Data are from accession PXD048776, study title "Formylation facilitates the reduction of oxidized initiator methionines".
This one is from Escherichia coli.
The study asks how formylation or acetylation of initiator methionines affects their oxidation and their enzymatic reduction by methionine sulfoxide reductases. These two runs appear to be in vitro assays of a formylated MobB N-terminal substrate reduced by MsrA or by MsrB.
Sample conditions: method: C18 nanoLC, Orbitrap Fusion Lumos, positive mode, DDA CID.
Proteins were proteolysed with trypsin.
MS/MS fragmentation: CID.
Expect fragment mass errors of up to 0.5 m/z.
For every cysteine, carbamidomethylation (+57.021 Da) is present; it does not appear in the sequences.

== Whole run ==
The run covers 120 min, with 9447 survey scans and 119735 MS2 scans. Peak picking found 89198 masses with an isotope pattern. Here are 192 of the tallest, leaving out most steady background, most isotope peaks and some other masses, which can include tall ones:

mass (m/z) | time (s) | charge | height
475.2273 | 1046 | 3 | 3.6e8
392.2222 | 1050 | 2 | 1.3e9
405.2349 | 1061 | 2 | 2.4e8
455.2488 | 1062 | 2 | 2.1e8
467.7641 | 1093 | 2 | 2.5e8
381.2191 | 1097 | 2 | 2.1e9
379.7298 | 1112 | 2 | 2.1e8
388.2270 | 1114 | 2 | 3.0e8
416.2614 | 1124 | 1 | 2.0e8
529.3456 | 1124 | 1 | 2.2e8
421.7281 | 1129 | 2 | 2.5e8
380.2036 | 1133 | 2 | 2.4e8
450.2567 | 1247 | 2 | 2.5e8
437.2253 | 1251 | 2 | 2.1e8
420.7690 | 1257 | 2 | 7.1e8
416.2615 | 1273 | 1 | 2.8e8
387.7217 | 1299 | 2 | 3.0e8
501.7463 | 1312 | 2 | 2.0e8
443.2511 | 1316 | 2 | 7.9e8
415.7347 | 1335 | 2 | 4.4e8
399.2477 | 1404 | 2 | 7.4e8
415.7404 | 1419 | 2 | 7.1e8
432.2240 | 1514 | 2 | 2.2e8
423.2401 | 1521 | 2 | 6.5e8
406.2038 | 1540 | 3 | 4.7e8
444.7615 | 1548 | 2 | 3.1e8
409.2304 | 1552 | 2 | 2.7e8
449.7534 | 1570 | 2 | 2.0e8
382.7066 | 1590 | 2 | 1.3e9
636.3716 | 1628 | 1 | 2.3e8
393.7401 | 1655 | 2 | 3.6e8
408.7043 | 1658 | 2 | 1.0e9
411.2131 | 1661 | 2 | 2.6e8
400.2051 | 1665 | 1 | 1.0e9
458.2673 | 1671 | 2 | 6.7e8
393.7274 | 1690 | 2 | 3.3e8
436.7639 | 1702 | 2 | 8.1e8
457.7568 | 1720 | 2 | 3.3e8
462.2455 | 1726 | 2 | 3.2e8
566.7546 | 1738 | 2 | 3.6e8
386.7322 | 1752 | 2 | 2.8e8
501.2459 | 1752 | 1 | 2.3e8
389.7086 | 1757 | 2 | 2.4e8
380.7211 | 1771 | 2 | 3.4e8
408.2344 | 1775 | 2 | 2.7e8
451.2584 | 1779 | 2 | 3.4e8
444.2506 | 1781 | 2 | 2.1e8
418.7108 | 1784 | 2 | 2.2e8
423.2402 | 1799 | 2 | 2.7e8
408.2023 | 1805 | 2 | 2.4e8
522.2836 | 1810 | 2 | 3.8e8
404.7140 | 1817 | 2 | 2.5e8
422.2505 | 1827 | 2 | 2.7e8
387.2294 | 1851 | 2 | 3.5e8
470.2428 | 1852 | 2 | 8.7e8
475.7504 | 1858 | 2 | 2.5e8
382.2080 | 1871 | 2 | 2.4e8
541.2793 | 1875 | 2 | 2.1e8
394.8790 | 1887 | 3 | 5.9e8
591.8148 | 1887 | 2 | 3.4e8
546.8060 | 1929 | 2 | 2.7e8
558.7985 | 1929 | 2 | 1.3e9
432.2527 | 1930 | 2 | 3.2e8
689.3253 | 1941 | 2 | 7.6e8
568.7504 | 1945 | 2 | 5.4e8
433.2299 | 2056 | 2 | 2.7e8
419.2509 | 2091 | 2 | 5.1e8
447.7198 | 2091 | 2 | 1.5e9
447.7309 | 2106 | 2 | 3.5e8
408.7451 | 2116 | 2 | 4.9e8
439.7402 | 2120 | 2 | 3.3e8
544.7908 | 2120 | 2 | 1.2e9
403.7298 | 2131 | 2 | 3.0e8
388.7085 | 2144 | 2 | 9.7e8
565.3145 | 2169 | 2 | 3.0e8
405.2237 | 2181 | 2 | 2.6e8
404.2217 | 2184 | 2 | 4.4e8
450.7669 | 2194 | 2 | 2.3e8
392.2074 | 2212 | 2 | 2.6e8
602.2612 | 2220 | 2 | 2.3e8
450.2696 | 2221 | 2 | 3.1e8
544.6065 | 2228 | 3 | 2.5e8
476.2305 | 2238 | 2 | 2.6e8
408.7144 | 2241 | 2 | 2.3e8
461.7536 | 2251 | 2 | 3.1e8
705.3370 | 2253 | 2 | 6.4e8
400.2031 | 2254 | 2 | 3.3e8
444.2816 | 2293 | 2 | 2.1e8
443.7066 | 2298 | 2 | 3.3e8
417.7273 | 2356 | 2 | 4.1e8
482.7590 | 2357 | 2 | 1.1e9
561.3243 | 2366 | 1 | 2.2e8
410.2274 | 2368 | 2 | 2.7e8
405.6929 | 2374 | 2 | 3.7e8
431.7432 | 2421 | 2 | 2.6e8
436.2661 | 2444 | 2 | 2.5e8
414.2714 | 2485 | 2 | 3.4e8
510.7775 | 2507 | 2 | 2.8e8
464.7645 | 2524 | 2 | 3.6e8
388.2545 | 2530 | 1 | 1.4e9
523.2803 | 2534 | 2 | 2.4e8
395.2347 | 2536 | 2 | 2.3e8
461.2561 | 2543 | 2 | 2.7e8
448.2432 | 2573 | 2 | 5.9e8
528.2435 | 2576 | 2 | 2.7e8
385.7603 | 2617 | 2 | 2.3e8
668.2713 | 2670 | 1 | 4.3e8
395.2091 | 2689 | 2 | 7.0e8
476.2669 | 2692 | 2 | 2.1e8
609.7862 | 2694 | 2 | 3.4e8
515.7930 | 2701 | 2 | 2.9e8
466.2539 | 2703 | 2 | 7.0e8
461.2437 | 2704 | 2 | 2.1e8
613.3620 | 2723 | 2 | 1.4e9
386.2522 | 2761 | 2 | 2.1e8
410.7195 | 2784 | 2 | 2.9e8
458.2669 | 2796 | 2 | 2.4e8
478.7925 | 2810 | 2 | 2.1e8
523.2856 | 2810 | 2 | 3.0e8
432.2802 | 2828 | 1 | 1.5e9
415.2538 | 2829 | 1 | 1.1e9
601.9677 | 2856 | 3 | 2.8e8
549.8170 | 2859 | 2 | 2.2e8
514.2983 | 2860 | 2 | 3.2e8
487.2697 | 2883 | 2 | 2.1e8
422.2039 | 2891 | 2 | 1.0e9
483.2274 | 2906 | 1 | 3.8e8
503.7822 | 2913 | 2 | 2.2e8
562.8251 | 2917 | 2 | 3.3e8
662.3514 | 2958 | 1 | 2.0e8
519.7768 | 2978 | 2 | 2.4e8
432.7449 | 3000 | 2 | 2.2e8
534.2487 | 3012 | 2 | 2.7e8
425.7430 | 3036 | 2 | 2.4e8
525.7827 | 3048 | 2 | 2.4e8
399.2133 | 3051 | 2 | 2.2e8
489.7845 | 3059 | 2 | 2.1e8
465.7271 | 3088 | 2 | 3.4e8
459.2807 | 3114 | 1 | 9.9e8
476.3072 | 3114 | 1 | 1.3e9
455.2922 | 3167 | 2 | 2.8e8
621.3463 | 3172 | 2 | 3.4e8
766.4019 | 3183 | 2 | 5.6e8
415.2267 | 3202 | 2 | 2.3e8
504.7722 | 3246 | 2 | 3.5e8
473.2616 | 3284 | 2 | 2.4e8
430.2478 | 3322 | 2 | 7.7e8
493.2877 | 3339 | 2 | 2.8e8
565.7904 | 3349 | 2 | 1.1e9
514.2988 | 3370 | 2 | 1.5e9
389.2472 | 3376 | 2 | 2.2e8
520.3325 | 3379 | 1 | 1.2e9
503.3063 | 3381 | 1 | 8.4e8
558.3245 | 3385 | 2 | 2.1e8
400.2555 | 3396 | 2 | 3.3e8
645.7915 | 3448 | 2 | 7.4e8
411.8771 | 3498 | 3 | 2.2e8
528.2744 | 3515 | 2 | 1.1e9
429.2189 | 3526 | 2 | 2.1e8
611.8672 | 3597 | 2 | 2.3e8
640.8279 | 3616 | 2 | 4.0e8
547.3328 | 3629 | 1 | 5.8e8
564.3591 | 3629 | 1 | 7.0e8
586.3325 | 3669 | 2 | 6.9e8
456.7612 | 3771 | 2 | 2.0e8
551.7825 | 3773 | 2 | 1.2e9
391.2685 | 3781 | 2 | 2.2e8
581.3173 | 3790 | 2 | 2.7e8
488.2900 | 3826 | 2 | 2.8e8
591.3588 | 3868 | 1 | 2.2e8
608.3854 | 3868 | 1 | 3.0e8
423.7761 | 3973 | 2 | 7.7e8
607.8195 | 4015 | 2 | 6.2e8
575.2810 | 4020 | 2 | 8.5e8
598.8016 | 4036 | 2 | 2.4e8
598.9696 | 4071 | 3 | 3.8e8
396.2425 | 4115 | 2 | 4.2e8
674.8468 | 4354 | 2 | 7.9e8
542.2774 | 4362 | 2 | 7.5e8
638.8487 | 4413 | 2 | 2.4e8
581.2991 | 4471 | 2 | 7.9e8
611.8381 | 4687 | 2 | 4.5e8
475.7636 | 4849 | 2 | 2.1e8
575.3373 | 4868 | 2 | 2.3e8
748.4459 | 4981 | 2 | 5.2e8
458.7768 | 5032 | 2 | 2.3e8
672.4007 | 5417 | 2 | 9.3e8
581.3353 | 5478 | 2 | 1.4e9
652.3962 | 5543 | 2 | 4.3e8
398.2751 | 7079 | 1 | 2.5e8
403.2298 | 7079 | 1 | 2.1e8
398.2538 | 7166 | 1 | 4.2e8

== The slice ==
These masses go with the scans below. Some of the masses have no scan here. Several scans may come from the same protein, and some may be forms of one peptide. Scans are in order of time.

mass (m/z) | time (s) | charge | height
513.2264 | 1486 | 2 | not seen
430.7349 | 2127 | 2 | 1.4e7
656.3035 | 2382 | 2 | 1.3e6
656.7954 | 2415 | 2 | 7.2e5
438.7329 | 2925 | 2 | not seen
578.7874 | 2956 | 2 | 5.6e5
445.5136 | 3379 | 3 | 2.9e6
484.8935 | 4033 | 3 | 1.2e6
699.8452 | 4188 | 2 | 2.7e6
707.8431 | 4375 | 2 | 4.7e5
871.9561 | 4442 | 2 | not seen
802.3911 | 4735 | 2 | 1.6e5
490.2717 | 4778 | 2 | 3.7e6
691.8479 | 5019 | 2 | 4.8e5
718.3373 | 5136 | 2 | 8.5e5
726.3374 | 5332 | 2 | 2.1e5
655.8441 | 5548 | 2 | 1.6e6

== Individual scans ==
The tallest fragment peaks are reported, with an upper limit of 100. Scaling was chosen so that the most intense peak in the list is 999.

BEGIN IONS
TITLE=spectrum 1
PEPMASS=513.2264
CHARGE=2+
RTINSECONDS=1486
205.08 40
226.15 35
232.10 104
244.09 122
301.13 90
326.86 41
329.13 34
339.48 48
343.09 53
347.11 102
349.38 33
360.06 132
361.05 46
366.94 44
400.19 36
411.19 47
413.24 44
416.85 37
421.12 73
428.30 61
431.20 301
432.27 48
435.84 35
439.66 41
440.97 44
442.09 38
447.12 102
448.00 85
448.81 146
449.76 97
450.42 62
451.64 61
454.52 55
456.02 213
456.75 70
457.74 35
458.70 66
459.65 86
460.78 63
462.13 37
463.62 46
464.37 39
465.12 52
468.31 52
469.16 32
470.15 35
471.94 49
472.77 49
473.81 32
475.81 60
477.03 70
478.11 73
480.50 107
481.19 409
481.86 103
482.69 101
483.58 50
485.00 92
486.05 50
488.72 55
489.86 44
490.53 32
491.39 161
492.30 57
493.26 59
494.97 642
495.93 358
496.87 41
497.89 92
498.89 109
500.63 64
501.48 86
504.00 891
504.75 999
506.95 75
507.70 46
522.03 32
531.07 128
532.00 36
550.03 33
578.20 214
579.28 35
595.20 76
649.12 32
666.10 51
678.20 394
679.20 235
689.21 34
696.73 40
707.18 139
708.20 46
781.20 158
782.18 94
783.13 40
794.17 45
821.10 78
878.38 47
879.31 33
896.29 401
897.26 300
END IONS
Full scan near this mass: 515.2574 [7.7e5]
Sequence: M[Oxidation]GNEFAQGR
How sure: very high
Protein: 1,4-alpha-glucan branching enzyme GlgB (glgB, Q8X6X6)
Peaks accounted for: 232.10 = y2; 301.13 = b3-18; 343.09 = y3-17; 360.06 = y3; 361.05 = y3 M+1; 431.20 = y4; 432.27 = y4 M+1; 504.00 = precursor-18(2+); 578.20 = y5; 579.28 = y5 M+1; 595.20 = b5; 649.12 = b6-17; 666.10 = b6; 689.21 = y6-18; 707.18 = y6; 708.20 = y6 M+1; 794.17 = b7; 878.38 = y8; 879.31 = y8 M+1

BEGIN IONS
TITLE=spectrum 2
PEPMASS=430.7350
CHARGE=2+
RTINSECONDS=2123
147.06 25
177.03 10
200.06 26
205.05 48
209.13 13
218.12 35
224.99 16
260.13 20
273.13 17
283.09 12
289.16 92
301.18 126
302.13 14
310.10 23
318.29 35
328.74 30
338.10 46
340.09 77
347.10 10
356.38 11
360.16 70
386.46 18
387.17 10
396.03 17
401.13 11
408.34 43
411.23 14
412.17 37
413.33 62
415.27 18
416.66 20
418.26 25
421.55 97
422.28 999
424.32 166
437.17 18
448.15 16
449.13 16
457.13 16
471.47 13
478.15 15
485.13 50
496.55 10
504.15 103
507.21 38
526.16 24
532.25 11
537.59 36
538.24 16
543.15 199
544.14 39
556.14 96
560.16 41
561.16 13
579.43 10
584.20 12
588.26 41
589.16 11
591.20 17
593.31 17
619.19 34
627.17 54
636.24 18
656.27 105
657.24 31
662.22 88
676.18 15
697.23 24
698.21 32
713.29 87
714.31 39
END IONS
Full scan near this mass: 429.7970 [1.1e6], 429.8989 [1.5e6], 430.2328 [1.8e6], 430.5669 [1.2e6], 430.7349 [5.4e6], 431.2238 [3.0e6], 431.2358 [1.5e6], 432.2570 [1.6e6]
Sequence: FGINQPGK
How sure: very high
Protein: 1,4-alpha-glucan branching enzyme GlgB (glgB, Q8X6X6)
Peaks accounted for: 147.06 = y1; 205.05 = b2; 301.18 = y3; 328.74 = y6(2+); 412.17 = y4-17; 421.55 = precursor-18(2+); 526.16 = y5-17; 543.15 = y5; 544.14 = y5 M+1; 560.16 = b5; 561.16 = b5 M+1; 656.27 = y6; 657.24 = b6; 697.23 = b7-17; 713.29 = y7; 714.31 = b7

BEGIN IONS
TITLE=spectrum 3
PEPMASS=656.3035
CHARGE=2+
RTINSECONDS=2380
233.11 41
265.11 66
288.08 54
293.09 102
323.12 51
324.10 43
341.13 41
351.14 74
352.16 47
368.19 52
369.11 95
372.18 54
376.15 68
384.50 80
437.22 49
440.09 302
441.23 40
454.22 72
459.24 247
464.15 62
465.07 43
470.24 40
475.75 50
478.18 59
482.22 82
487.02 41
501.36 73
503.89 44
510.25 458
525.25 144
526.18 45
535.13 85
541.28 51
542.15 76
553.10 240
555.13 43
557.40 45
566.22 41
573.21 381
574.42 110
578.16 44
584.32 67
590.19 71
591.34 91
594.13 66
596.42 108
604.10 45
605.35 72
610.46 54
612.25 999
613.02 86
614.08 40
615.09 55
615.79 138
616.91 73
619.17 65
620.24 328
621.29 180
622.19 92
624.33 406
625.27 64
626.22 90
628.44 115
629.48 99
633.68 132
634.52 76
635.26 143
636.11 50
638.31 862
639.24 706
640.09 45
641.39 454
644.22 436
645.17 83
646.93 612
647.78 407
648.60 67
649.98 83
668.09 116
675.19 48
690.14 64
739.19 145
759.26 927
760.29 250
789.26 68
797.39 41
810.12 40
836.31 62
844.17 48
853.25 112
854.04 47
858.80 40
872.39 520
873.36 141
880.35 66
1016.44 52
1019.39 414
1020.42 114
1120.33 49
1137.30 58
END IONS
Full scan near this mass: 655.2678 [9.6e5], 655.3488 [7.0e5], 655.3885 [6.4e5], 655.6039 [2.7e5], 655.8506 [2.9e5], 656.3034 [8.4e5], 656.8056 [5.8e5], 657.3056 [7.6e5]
Sequence: YEM[Oxidation]IDANGNLR
How sure: very high
Protein: 1,4-alpha-glucan branching enzyme GlgB (glgB, Q8X6X6)
Peaks accounted for: 265.11 = a2; 288.08 = y2; 293.09 = b2; 440.09 = b3; 459.24 = y4; 510.25 = y9(2+); 535.13 = b4-18; 553.10 = b4; 573.21 = y5; 626.22 = y6-18; 644.22 = y6; 645.17 = y6 M+1; 646.93 = precursor-18(2+); 668.09 = b5; 739.19 = b6; 759.26 = y7; 760.29 = y7 M+1; 836.31 = b7-17; 853.25 = b7; 872.39 = y8; 873.36 = y8 M+1; 1019.39 = y9; 1020.42 = y9 M+1; 1120.33 = b10-17; 1137.30 = b10

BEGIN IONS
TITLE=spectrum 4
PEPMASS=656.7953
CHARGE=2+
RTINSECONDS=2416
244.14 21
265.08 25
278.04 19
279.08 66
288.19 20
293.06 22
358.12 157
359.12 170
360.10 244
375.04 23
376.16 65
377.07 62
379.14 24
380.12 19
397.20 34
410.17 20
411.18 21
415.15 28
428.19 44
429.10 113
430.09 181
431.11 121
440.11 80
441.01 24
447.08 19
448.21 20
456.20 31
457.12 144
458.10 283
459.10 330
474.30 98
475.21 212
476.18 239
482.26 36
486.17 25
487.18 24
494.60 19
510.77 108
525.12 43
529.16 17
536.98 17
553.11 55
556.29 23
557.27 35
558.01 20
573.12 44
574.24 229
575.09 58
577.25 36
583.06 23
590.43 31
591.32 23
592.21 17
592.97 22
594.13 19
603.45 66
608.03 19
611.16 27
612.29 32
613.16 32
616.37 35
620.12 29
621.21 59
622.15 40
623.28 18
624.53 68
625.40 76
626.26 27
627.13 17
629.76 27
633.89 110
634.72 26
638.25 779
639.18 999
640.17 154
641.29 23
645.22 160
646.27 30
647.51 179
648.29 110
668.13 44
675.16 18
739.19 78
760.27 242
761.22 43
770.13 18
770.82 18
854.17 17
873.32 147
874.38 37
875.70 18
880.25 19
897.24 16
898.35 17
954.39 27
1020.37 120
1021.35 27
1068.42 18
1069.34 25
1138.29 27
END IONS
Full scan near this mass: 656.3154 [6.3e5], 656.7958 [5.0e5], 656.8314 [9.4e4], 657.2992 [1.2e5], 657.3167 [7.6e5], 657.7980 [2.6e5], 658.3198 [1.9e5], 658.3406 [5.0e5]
Against scan 3, this peptide measures about 0.98 Da heavier. The peaks in common include that scan's b2, b3, b4, b5, b6 and y4.
Sequence: YEM[Oxidation]IDAN[Deamidated]GNLR
How sure: very high
Protein: 1,4-alpha-glucan branching enzyme GlgB (glgB, Q8X6X6)
Peaks accounted for: 265.08 = a2; 293.06 = b2; 440.11 = b3; 441.01 = b3 M+1; 459.10 = y4; 510.77 = y9(2+); 525.12 = a4; 553.11 = b4; 557.27 = y5-17; 574.24 = y5; 575.09 = y5 M+1; 645.22 = y6; 646.27 = y6 M+1; 647.51 = precursor-18(2+); 668.13 = b5; 739.19 = b6; 760.27 = y7; 761.22 = y7 M+1; 873.32 = y8; 874.38 = y8 M+1; 1020.37 = y9; 1021.35 = y9 M+1; 1138.29 = b10

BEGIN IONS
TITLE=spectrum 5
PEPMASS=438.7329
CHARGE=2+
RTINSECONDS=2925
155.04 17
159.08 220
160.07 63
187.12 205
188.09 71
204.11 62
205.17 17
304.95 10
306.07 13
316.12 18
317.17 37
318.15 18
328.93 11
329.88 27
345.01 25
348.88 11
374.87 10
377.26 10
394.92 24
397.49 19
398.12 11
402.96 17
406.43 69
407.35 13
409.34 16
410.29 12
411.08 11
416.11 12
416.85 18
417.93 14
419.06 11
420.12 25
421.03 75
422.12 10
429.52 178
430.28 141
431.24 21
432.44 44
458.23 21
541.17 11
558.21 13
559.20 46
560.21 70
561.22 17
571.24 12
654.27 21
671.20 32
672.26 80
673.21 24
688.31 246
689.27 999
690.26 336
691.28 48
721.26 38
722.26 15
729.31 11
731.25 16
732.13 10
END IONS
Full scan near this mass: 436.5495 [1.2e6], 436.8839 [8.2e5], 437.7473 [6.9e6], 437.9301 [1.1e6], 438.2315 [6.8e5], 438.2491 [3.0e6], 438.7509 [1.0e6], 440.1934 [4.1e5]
Against scan 2, this peptide measures about 16.00 Da heavier. Recurring here: scan 2's b5. Moved by the same mass: scan 2's y3 to 317.17, y5 to 559.20, y6 to 672.26.
Sequence: FGINQP[Oxidation]GK
How sure: high
Protein: 1,4-alpha-glucan branching enzyme GlgB (glgB, Q8X6X6)
Peaks accounted for: 187.12 = b2-18 or y2-17; 204.11 = y2; 317.17 = y3; 429.52 = precursor-18(2+); 559.20 = y5; 560.21 = b5; 561.22 = b5 M+1; 654.27 = y6-18; 672.26 = y6

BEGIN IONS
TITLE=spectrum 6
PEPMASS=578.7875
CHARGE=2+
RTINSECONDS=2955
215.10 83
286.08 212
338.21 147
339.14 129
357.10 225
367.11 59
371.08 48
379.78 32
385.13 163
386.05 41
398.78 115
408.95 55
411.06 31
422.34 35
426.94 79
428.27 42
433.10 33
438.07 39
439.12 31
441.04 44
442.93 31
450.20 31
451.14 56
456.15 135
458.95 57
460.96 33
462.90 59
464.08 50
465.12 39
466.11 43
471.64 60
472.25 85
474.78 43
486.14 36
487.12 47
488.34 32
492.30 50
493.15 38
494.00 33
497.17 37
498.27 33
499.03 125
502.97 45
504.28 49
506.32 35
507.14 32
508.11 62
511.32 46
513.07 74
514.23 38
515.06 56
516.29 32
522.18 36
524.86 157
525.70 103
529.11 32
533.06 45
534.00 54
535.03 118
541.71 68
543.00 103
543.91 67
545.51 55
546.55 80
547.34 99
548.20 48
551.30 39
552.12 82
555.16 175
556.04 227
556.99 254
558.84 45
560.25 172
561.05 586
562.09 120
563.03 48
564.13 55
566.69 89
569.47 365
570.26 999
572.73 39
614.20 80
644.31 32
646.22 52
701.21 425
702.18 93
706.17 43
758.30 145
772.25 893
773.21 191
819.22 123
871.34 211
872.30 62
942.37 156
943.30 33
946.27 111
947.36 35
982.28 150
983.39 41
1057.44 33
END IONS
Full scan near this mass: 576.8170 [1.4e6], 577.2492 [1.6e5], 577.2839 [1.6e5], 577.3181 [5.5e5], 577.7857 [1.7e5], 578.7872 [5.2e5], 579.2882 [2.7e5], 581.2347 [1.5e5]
Sequence: VDAVASM[Dioxidation]IYR
How sure: high
Protein: 1,4-alpha-glucan branching enzyme GlgB (glgB, Q8X6X6)
Peaks accounted for: 215.10 = b2; 286.08 = b3; 338.21 = y2; 357.10 = a4; 367.11 = b4-18; 385.13 = b4; 386.05 = b4 M+1; 438.07 = b5-18; 451.14 = y3; 456.15 = b5; 569.47 = precursor-18(2+); 614.20 = y4; 701.21 = y5; 702.18 = y5 M+1; 706.17 = b7; 772.25 = y6; 773.21 = y6 M+1; 819.22 = b8; 871.34 = y7; 872.30 = y7 M+1; 942.37 = y8; 943.30 = y8 M+1; 982.28 = b9; 983.39 = b9 M+1; 1057.44 = y9

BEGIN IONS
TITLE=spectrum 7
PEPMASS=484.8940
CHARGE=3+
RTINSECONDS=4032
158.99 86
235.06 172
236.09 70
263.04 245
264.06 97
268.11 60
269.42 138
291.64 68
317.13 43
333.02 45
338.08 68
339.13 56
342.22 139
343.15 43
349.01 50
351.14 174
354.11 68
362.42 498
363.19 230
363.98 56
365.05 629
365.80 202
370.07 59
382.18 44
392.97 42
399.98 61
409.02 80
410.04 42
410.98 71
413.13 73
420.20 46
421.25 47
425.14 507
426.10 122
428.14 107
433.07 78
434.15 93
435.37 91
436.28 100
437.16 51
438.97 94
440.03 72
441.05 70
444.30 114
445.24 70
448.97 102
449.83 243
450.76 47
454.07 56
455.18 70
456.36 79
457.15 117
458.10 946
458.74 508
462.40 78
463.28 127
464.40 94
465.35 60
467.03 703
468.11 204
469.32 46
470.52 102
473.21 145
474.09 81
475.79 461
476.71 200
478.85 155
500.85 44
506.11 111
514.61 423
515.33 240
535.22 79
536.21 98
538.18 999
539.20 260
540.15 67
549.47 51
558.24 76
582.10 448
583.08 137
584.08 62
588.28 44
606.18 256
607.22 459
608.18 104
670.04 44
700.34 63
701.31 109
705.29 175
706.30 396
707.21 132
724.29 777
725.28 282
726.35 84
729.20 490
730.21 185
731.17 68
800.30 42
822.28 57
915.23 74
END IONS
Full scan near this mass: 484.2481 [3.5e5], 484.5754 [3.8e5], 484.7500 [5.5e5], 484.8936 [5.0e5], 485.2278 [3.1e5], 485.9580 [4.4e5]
Sequence: HTDNNFWLSYR
How sure: very high
Protein: 1,4-alpha-glucan branching enzyme GlgB (glgB, Q8X6X6)
Peaks accounted for: 158.99 = imm W; 291.64 = b5(2+); 338.08 = y2; 354.11 = b3; 362.42 = y5(2+); 365.05 = b6(2+); 425.14 = y3; 426.10 = y3 M+1; 436.28 = y6(2+); 458.10 = b7(2+); 478.85 = precursor-18(3+); 514.61 = b8(2+); 538.18 = y4; 539.20 = y4 M+1; 558.24 = b9(2+); 582.10 = b5; 583.08 = b5 M+1; 724.29 = y5; 725.28 = y5 M+1; 729.20 = b6; 730.21 = b6 M+1; 915.23 = b7

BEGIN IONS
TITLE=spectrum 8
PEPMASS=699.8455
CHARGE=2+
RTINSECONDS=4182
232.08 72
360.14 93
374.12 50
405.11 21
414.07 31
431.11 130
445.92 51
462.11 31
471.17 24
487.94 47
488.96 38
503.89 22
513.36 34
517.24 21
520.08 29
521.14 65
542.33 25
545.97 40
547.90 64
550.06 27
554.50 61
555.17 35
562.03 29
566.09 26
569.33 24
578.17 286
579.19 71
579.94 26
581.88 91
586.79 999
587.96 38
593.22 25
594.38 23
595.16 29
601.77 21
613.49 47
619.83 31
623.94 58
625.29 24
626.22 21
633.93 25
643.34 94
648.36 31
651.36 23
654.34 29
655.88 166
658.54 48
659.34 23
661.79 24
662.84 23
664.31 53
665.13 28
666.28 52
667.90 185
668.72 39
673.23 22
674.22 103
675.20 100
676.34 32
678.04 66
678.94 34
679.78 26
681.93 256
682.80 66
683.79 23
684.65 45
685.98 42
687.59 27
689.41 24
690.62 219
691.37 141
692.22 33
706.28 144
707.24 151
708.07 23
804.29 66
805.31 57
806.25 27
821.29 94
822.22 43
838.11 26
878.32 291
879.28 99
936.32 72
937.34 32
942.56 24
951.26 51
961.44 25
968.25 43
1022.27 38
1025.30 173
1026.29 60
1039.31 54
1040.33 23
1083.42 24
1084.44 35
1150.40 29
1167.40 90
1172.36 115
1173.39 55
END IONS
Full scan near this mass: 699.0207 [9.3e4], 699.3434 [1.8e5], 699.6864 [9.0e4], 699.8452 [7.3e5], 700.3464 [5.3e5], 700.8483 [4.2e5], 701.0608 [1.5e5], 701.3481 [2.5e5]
Against scan 1, the neutral mass is about 373.24 Da heavier. Recurring here: that scan's y2, y3, y4, y6 and y8. Moved by the same mass: that scan's b5 to 968.25 (b8 here), b6 to 1039.31 (b9 here), b7 to 1167.40 (b10 here).
Sequence: LLFM[Oxidation]GNEFAQGR
How sure: very high
Protein: 1,4-alpha-glucan branching enzyme GlgB (glgB, Q8X6X6)
Peaks accounted for: 232.08 = y2; 360.14 = y3; 374.12 = b3; 414.07 = y4-17; 431.11 = y4; 521.14 = b4; 578.17 = y5 or b5; 586.79 = y10(2+); 643.34 = y11(2+); 674.22 = b6-18; 690.62 = precursor-18(2+); 707.24 = y6; 708.07 = y6 M+1; 821.29 = y7 or b7; 878.32 = y8; 879.28 = y8 M+1; 968.25 = b8; 1025.30 = y9; 1026.29 = y9 M+1; 1039.31 = b9; 1040.33 = b9 M+1; 1150.40 = b10-17; 1167.40 = b10; 1172.36 = y10; 1173.39 = y10 M+1

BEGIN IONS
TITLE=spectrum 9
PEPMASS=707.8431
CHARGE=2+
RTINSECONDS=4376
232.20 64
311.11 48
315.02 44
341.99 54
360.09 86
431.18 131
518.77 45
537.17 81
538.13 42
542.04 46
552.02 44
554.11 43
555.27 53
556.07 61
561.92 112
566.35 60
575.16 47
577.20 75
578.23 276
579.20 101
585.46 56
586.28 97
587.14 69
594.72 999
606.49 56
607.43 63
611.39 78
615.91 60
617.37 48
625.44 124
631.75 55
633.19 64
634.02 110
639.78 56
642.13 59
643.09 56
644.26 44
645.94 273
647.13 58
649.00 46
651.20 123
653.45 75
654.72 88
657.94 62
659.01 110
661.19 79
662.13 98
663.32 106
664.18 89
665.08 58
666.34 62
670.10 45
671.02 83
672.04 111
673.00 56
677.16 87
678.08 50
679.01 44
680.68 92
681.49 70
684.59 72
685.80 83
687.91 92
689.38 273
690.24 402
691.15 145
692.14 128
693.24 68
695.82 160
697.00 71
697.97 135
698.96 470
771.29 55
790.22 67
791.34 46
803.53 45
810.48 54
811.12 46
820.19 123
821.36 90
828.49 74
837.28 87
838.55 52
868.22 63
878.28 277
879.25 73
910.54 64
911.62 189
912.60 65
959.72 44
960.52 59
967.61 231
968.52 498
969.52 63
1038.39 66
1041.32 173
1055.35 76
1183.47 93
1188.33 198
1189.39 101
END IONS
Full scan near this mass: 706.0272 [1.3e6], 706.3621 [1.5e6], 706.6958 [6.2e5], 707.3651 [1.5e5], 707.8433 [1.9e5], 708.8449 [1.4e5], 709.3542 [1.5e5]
Compared with scan 8, this peptide measures about 16.00 Da heavier. Recurring here: scan 8's y2, y3, y4 and y8. Moved by the same mass: scan 8's b4 to 537.17, b9 to 1055.35, b10 to 1183.47, y9 to 1041.32, y10 to 1188.33.
Sequence: LLFM[Dioxidation]GNEFAQGR
How sure: high
Protein: 1,4-alpha-glucan branching enzyme GlgB (glgB, Q8X6X6)
Peaks accounted for: 232.20 = y2; 360.09 = y3; 431.18 = y4; 537.17 = b4; 578.23 = y5; 579.20 = y5 M+1; 594.72 = y10(2+); 651.20 = y11(2+); 690.24 = b6-18 or y6-17; 698.96 = precursor-18(2+); 820.19 = b7-17; 821.36 = y7; 837.28 = b7; 878.28 = y8; 879.25 = y8 M+1; 1038.39 = b9-17; 1041.32 = y9; 1055.35 = b9; 1183.47 = b10; 1188.33 = y10; 1189.39 = y10 M+1

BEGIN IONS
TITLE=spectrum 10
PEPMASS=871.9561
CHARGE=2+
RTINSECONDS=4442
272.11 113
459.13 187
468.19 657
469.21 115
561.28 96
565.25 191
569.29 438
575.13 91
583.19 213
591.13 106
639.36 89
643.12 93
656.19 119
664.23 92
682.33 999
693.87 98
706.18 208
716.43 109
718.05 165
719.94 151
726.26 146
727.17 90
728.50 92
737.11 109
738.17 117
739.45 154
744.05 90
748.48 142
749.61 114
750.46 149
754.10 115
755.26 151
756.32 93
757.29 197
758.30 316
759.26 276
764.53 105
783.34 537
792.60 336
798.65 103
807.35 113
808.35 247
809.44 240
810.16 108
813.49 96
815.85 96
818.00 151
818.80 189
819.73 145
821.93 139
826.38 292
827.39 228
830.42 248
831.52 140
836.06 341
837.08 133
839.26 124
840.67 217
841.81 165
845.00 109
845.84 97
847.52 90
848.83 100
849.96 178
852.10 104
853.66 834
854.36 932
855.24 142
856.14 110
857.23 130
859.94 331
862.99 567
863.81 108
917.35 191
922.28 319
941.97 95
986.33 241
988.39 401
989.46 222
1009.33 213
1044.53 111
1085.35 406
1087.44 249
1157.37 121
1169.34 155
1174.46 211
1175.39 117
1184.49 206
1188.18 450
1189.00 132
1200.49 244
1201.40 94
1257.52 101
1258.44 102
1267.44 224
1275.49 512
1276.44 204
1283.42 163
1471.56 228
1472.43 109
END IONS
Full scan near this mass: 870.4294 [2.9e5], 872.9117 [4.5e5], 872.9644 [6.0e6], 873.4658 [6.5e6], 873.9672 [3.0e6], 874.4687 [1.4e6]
Sequence: EGNEIIVASNFTPVPR
How sure: very high
Protein: 1,4-alpha-glucan branching enzyme GlgB (glgB, Q8X6X6)
Peaks accounted for: 272.11 = y2; 459.13 = y8(2+); 468.19 = y4; 469.21 = y4 M+1; 569.29 = y5; 656.19 = b6; 716.43 = y6; 738.17 = b7-17; 755.26 = b7; 756.32 = b7 M+1; 807.35 = y15(2+); 808.35 = b8-18; 826.38 = b8; 830.42 = y7; 831.52 = y7 M+1; 862.99 = precursor-18(2+); 917.35 = y8; 988.39 = y9; 989.46 = y9 M+1; 1009.33 = b10-18; 1087.44 = y10; 1157.37 = b11-17; 1174.46 = b11; 1175.39 = b11 M+1; 1200.49 = y11; 1201.40 = y11 M+1; 1257.52 = b12-18; 1258.44 = b12-17; 1275.49 = b12; 1276.44 = b12 M+1; 1471.56 = b14; 1472.43 = b14 M+1

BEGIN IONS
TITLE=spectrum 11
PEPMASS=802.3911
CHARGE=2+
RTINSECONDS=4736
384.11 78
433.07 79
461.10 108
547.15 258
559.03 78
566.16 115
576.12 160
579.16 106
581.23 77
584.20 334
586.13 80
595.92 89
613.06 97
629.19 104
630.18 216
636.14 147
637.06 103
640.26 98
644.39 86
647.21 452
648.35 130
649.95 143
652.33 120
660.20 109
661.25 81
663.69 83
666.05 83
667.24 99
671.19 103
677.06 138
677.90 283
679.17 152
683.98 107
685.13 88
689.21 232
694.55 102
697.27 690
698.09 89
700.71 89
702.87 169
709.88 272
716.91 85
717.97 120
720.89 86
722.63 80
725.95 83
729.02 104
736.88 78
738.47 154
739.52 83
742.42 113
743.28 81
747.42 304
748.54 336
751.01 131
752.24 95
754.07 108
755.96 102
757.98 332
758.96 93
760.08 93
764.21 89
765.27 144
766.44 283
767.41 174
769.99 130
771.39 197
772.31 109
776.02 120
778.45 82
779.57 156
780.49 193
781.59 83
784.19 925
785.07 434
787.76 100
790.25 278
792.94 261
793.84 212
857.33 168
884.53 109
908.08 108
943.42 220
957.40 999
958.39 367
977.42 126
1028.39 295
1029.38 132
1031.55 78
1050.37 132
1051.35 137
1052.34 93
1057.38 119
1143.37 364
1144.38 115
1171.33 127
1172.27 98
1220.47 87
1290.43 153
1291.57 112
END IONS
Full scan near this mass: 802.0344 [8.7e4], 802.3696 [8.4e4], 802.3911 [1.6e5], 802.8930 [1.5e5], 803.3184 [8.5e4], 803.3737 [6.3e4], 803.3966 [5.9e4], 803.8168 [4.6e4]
Sequence: ANQFDAPISIYEVH
How sure: very high
Protein: 1,4-alpha-glucan branching enzyme GlgB (glgB, Q8X6X6)
Peaks accounted for: 384.11 = y3; 433.07 = a4; 461.10 = b4; 547.15 = y4; 559.03 = b5-17; 576.12 = b5; 629.19 = b6-18; 630.18 = b6-17; 647.21 = b6; 648.35 = b6 M+1; 660.20 = y5; 709.88 = y12(2+); 747.42 = y6; 757.98 = y13-18(2+); 857.33 = b8; 957.40 = y8; 958.39 = y8 M+1; 1028.39 = y9; 1029.38 = y9 M+1; 1057.38 = b10; 1143.37 = y10; 1144.38 = y10 M+1; 1220.47 = b11

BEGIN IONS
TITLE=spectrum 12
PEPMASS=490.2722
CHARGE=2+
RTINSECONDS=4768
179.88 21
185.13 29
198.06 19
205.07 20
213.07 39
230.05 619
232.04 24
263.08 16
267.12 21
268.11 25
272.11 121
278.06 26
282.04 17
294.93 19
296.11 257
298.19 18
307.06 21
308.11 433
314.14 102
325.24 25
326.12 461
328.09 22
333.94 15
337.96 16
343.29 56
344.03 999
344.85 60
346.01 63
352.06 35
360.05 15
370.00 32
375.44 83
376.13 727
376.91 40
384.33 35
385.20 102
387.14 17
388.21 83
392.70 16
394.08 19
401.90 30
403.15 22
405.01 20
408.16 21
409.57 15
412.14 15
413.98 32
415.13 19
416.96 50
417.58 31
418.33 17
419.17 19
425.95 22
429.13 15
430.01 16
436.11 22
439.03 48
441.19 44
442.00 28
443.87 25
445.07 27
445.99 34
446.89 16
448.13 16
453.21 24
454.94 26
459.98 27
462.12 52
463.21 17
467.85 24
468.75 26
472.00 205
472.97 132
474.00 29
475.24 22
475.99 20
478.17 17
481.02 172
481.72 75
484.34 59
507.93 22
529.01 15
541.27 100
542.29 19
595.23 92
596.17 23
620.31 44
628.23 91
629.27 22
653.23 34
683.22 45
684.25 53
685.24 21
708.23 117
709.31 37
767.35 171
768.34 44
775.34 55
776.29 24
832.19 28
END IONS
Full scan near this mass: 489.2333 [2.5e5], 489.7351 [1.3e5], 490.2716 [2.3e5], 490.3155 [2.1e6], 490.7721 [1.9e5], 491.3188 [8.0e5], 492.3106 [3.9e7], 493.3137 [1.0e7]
Sequence: GFFSGVIPR
How sure: high
Protein: 1,4-alpha-glucan branching enzyme GlgB (glgB, Q8X6X6)
Peaks accounted for: 272.11 = y2; 352.06 = b3; 385.20 = y3; 388.21 = y7(2+); 481.02 = precursor-18(2+); 484.34 = y4; 541.27 = y5; 542.29 = y5 M+1; 595.23 = b6; 596.17 = b6 M+1; 628.23 = y6; 629.27 = y6 M+1; 708.23 = b7; 709.31 = b7 M+1; 775.34 = y7; 776.29 = y7 M+1

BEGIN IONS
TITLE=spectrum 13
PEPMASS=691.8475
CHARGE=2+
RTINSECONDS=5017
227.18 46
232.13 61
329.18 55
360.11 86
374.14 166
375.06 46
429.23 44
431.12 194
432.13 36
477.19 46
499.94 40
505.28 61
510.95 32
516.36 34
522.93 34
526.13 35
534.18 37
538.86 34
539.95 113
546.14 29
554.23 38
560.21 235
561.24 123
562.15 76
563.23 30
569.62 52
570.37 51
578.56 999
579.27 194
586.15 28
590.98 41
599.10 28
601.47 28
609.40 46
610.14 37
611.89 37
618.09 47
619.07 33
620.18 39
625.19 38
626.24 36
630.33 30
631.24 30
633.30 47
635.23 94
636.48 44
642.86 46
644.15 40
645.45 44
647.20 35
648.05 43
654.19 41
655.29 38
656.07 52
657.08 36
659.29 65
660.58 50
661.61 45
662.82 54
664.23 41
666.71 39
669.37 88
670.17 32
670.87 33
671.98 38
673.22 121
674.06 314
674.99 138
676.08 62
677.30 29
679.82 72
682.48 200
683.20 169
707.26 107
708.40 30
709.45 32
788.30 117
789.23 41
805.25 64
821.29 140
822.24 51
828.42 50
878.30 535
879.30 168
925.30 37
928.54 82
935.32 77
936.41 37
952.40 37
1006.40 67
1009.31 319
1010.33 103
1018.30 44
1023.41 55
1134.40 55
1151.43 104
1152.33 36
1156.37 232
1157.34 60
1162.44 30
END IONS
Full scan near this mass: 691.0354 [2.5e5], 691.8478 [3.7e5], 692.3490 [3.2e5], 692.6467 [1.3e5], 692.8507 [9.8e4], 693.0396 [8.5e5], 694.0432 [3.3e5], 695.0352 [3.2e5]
Relative to scan 8, this peptide measures about 16.00 Da lighter. Shared peaks include scan 8's b3, y2, y3, y4, y6 and y8. Shifted by that mass: that scan's b8 to 952.40, b9 to 1023.41, b10 to 1151.43, y9 to 1009.31, y10 to 1156.37.
Sequence: LLFMGNEFAQGR
How sure: very high
Protein: 1,4-alpha-glucan branching enzyme GlgB (glgB, Q8X6X6)
Peaks accounted for: 227.18 = b2; 232.13 = y2; 360.11 = y3; 374.14 = b3; 375.06 = b3 M+1; 431.12 = y4; 432.13 = y4 M+1; 477.19 = a4; 534.18 = a5; 560.21 = y5-18; 578.56 = y10(2+); 635.23 = y11(2+); 659.29 = b6-17; 707.26 = y6; 708.40 = y6 M+1; 788.30 = b7-17; 789.23 = b7-17 M+1; 805.25 = b7; 821.29 = y7; 822.24 = y7 M+1; 878.30 = y8; 879.30 = y8 M+1; 935.32 = b8-17; 936.41 = b8-17 M+1; 952.40 = b8; 1006.40 = b9-17; 1009.31 = y9; 1010.33 = y9 M+1; 1023.41 = b9; 1134.40 = b10-17; 1151.43 = b10; 1152.33 = b10 M+1; 1156.37 = y10; 1157.34 = y10 M+1

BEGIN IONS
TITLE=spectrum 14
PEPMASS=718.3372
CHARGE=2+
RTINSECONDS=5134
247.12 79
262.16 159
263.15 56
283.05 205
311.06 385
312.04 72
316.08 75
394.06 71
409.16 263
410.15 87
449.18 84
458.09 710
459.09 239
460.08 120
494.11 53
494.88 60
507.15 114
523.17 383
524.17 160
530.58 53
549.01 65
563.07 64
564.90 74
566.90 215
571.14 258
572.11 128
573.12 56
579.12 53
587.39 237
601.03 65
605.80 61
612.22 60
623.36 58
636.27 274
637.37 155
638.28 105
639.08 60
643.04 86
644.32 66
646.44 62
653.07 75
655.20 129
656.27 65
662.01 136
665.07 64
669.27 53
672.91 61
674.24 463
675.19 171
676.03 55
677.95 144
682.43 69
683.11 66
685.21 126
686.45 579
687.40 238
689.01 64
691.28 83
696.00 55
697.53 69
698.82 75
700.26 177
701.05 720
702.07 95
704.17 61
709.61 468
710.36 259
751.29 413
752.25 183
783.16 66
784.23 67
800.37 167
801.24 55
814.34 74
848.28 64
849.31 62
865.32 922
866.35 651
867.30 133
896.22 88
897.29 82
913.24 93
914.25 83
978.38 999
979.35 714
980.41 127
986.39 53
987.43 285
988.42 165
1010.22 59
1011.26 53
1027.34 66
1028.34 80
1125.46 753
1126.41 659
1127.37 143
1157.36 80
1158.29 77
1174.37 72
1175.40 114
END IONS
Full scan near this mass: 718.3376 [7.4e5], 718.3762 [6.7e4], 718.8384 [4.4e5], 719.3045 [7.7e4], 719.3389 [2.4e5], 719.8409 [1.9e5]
Sequence: M[Oxidation]YFLNDLNFSR
How sure: very high
Protein: Beta-1,6-galactofuranosyltransferase WbbI (wbbI, P37749)
Peaks accounted for: 262.16 = y2; 283.05 = a2; 311.06 = b2; 409.16 = y3; 410.15 = y3 M+1; 458.09 = b3; 459.09 = b3 M+1; 523.17 = y4; 524.17 = y4 M+1; 571.14 = b4; 572.11 = b4 M+1; 636.27 = y5; 685.21 = b5; 709.61 = precursor-18(2+); 751.29 = y6; 752.25 = y6 M+1; 783.16 = b6-17; 800.37 = b6; 801.24 = b6 M+1; 848.28 = y7-17; 865.32 = y7; 866.35 = y7 M+1; 896.22 = b7-17; 913.24 = b7; 978.38 = y8; 979.35 = y8 M+1; 1027.34 = b8; 1125.46 = y9; 1126.41 = y9 M+1; 1157.36 = b9-17; 1174.37 = b9

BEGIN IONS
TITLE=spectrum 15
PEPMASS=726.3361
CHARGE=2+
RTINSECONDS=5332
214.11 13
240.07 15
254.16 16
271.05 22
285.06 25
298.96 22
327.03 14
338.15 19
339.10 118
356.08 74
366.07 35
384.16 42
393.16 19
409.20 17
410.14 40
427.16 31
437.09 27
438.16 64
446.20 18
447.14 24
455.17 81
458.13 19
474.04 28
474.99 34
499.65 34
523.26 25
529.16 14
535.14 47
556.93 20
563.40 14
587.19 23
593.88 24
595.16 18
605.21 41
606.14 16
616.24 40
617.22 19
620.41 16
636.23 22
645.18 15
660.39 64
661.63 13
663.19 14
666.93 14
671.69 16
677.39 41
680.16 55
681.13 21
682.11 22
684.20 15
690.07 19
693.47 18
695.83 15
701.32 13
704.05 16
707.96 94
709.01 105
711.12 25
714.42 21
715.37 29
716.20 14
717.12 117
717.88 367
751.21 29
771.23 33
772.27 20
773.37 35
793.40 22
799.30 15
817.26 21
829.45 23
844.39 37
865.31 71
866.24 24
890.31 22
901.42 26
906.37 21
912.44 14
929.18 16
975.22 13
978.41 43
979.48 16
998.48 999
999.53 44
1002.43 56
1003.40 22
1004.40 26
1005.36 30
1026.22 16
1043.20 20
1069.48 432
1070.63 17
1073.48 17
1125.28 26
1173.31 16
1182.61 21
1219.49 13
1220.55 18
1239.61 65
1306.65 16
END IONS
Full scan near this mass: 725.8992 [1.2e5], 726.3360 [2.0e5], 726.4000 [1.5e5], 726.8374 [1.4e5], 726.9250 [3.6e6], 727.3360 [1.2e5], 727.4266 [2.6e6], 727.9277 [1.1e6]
Relative to scan 14, this peptide measures about 16.00 Da heavier. Recurring here: that scan's y4, y7 and y8. Shifted by that mass: that scan's b3 to 474.04, b4 to 587.19.
Sequence: M[Dioxidation]YFLNDLNFSR
How sure: moderate
Protein: Beta-1,6-galactofuranosyltransferase WbbI (wbbI, P37749), if the peptide is right
Peaks accounted for: 298.96 = a2; 474.04 = b3; 523.26 = y4; 587.19 = b4; 717.12 = precursor-18(2+); 865.31 = y7; 866.24 = y7 M+1; 901.42 = a7; 978.41 = y8; 979.48 = y8 M+1

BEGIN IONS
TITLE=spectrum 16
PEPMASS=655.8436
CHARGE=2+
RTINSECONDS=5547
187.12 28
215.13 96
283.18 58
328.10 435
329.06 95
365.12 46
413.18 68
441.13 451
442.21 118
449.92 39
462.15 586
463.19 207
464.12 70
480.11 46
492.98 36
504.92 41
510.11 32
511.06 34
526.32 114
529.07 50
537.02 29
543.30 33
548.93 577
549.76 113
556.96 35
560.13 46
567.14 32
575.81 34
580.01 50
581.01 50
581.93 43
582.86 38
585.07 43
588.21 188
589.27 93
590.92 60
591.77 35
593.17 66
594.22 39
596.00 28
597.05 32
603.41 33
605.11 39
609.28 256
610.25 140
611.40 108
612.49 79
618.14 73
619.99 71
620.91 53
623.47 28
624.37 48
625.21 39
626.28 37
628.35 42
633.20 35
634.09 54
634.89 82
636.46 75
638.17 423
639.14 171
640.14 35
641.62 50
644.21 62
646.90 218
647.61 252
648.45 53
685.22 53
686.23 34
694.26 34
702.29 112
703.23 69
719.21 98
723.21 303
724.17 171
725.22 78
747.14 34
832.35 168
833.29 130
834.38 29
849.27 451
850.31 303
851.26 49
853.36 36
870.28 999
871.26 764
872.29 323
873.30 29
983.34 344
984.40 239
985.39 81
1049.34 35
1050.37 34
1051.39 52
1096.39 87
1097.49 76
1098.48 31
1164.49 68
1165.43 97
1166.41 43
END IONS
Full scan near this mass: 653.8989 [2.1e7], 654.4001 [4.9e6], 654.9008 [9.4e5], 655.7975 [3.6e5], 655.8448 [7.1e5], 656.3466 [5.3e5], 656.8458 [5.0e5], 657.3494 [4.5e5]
Sequence: DVLIFNFPM[Oxidation]AK
How sure: very high
Protein: Beta-1,6-galactofuranosyltransferase WbbI (wbbI, P37749)
Peaks accounted for: 215.13 = b2; 328.10 = b3; 365.12 = y3; 413.18 = a4; 441.13 = b4; 442.21 = b4 M+1; 462.15 = y4; 463.19 = y4 M+1; 548.93 = y9(2+); 588.21 = b5; 589.27 = b5 M+1; 609.28 = y5; 646.90 = precursor-18(2+); 685.22 = b6-17; 702.29 = b6; 723.21 = y6; 724.17 = y6 M+1; 832.35 = b7-17; 849.27 = b7; 850.31 = b7 M+1; 853.36 = y7-17; 870.28 = y7; 983.34 = y8; 984.40 = y8 M+1; 1096.39 = y9; 1097.49 = y9 M+1; 1164.49 = b10

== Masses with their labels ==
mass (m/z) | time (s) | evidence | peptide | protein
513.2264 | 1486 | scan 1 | M[Oxidation]GNEFAQGR | glgB
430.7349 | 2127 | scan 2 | FGINQPGK | glgB
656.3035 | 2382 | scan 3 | YEM[Oxidation]IDANGNLR | glgB
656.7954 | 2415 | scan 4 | YEM[Oxidation]IDAN[Deamidated]GNLR | glgB
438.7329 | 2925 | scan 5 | FGINQP[Oxidation]GK | glgB
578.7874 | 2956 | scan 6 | VDAVASM[Dioxidation]IYR | glgB
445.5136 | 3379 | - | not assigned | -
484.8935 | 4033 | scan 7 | HTDNNFWLSYR | glgB
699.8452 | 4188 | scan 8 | LLFM[Oxidation]GNEFAQGR | glgB
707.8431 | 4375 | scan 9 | LLFM[Dioxidation]GNEFAQGR | glgB
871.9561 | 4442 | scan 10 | EGNEIIVASNFTPVPR | glgB
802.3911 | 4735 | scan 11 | ANQFDAPISIYEVH | glgB
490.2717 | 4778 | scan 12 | GFFSGVIPR | glgB
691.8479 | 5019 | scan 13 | LLFMGNEFAQGR | glgB
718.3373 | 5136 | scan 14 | M[Oxidation]YFLNDLNFSR | wbbI
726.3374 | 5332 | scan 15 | M[Dioxidation]YFLNDLNFSR (uncertain) | wbbI, if the peptide is right
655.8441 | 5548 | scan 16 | DVLIFNFPM[Oxidation]AK | wbbI

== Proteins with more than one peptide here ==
- Scans 1, 2, 3, 4, 5, 6, 7, 8, 9, 10, 11, 12 and 13: 9 peptides of 1,4-alpha-glucan branching enzyme GlgB (glgB, Q8X6X6). These scans cover residues 67-75, 190-200, 236-249, 256-266, 404-413, 565-576, 647-662 and 667-674 of its 728 residues.
- Scans 14 and 16: 2 peptides of Beta-1,6-galactofuranosyltransferase WbbI (wbbI, P37749). These scans cover residues 1-11 and 64-74 of its 330 residues. Scan 15 may belong here too.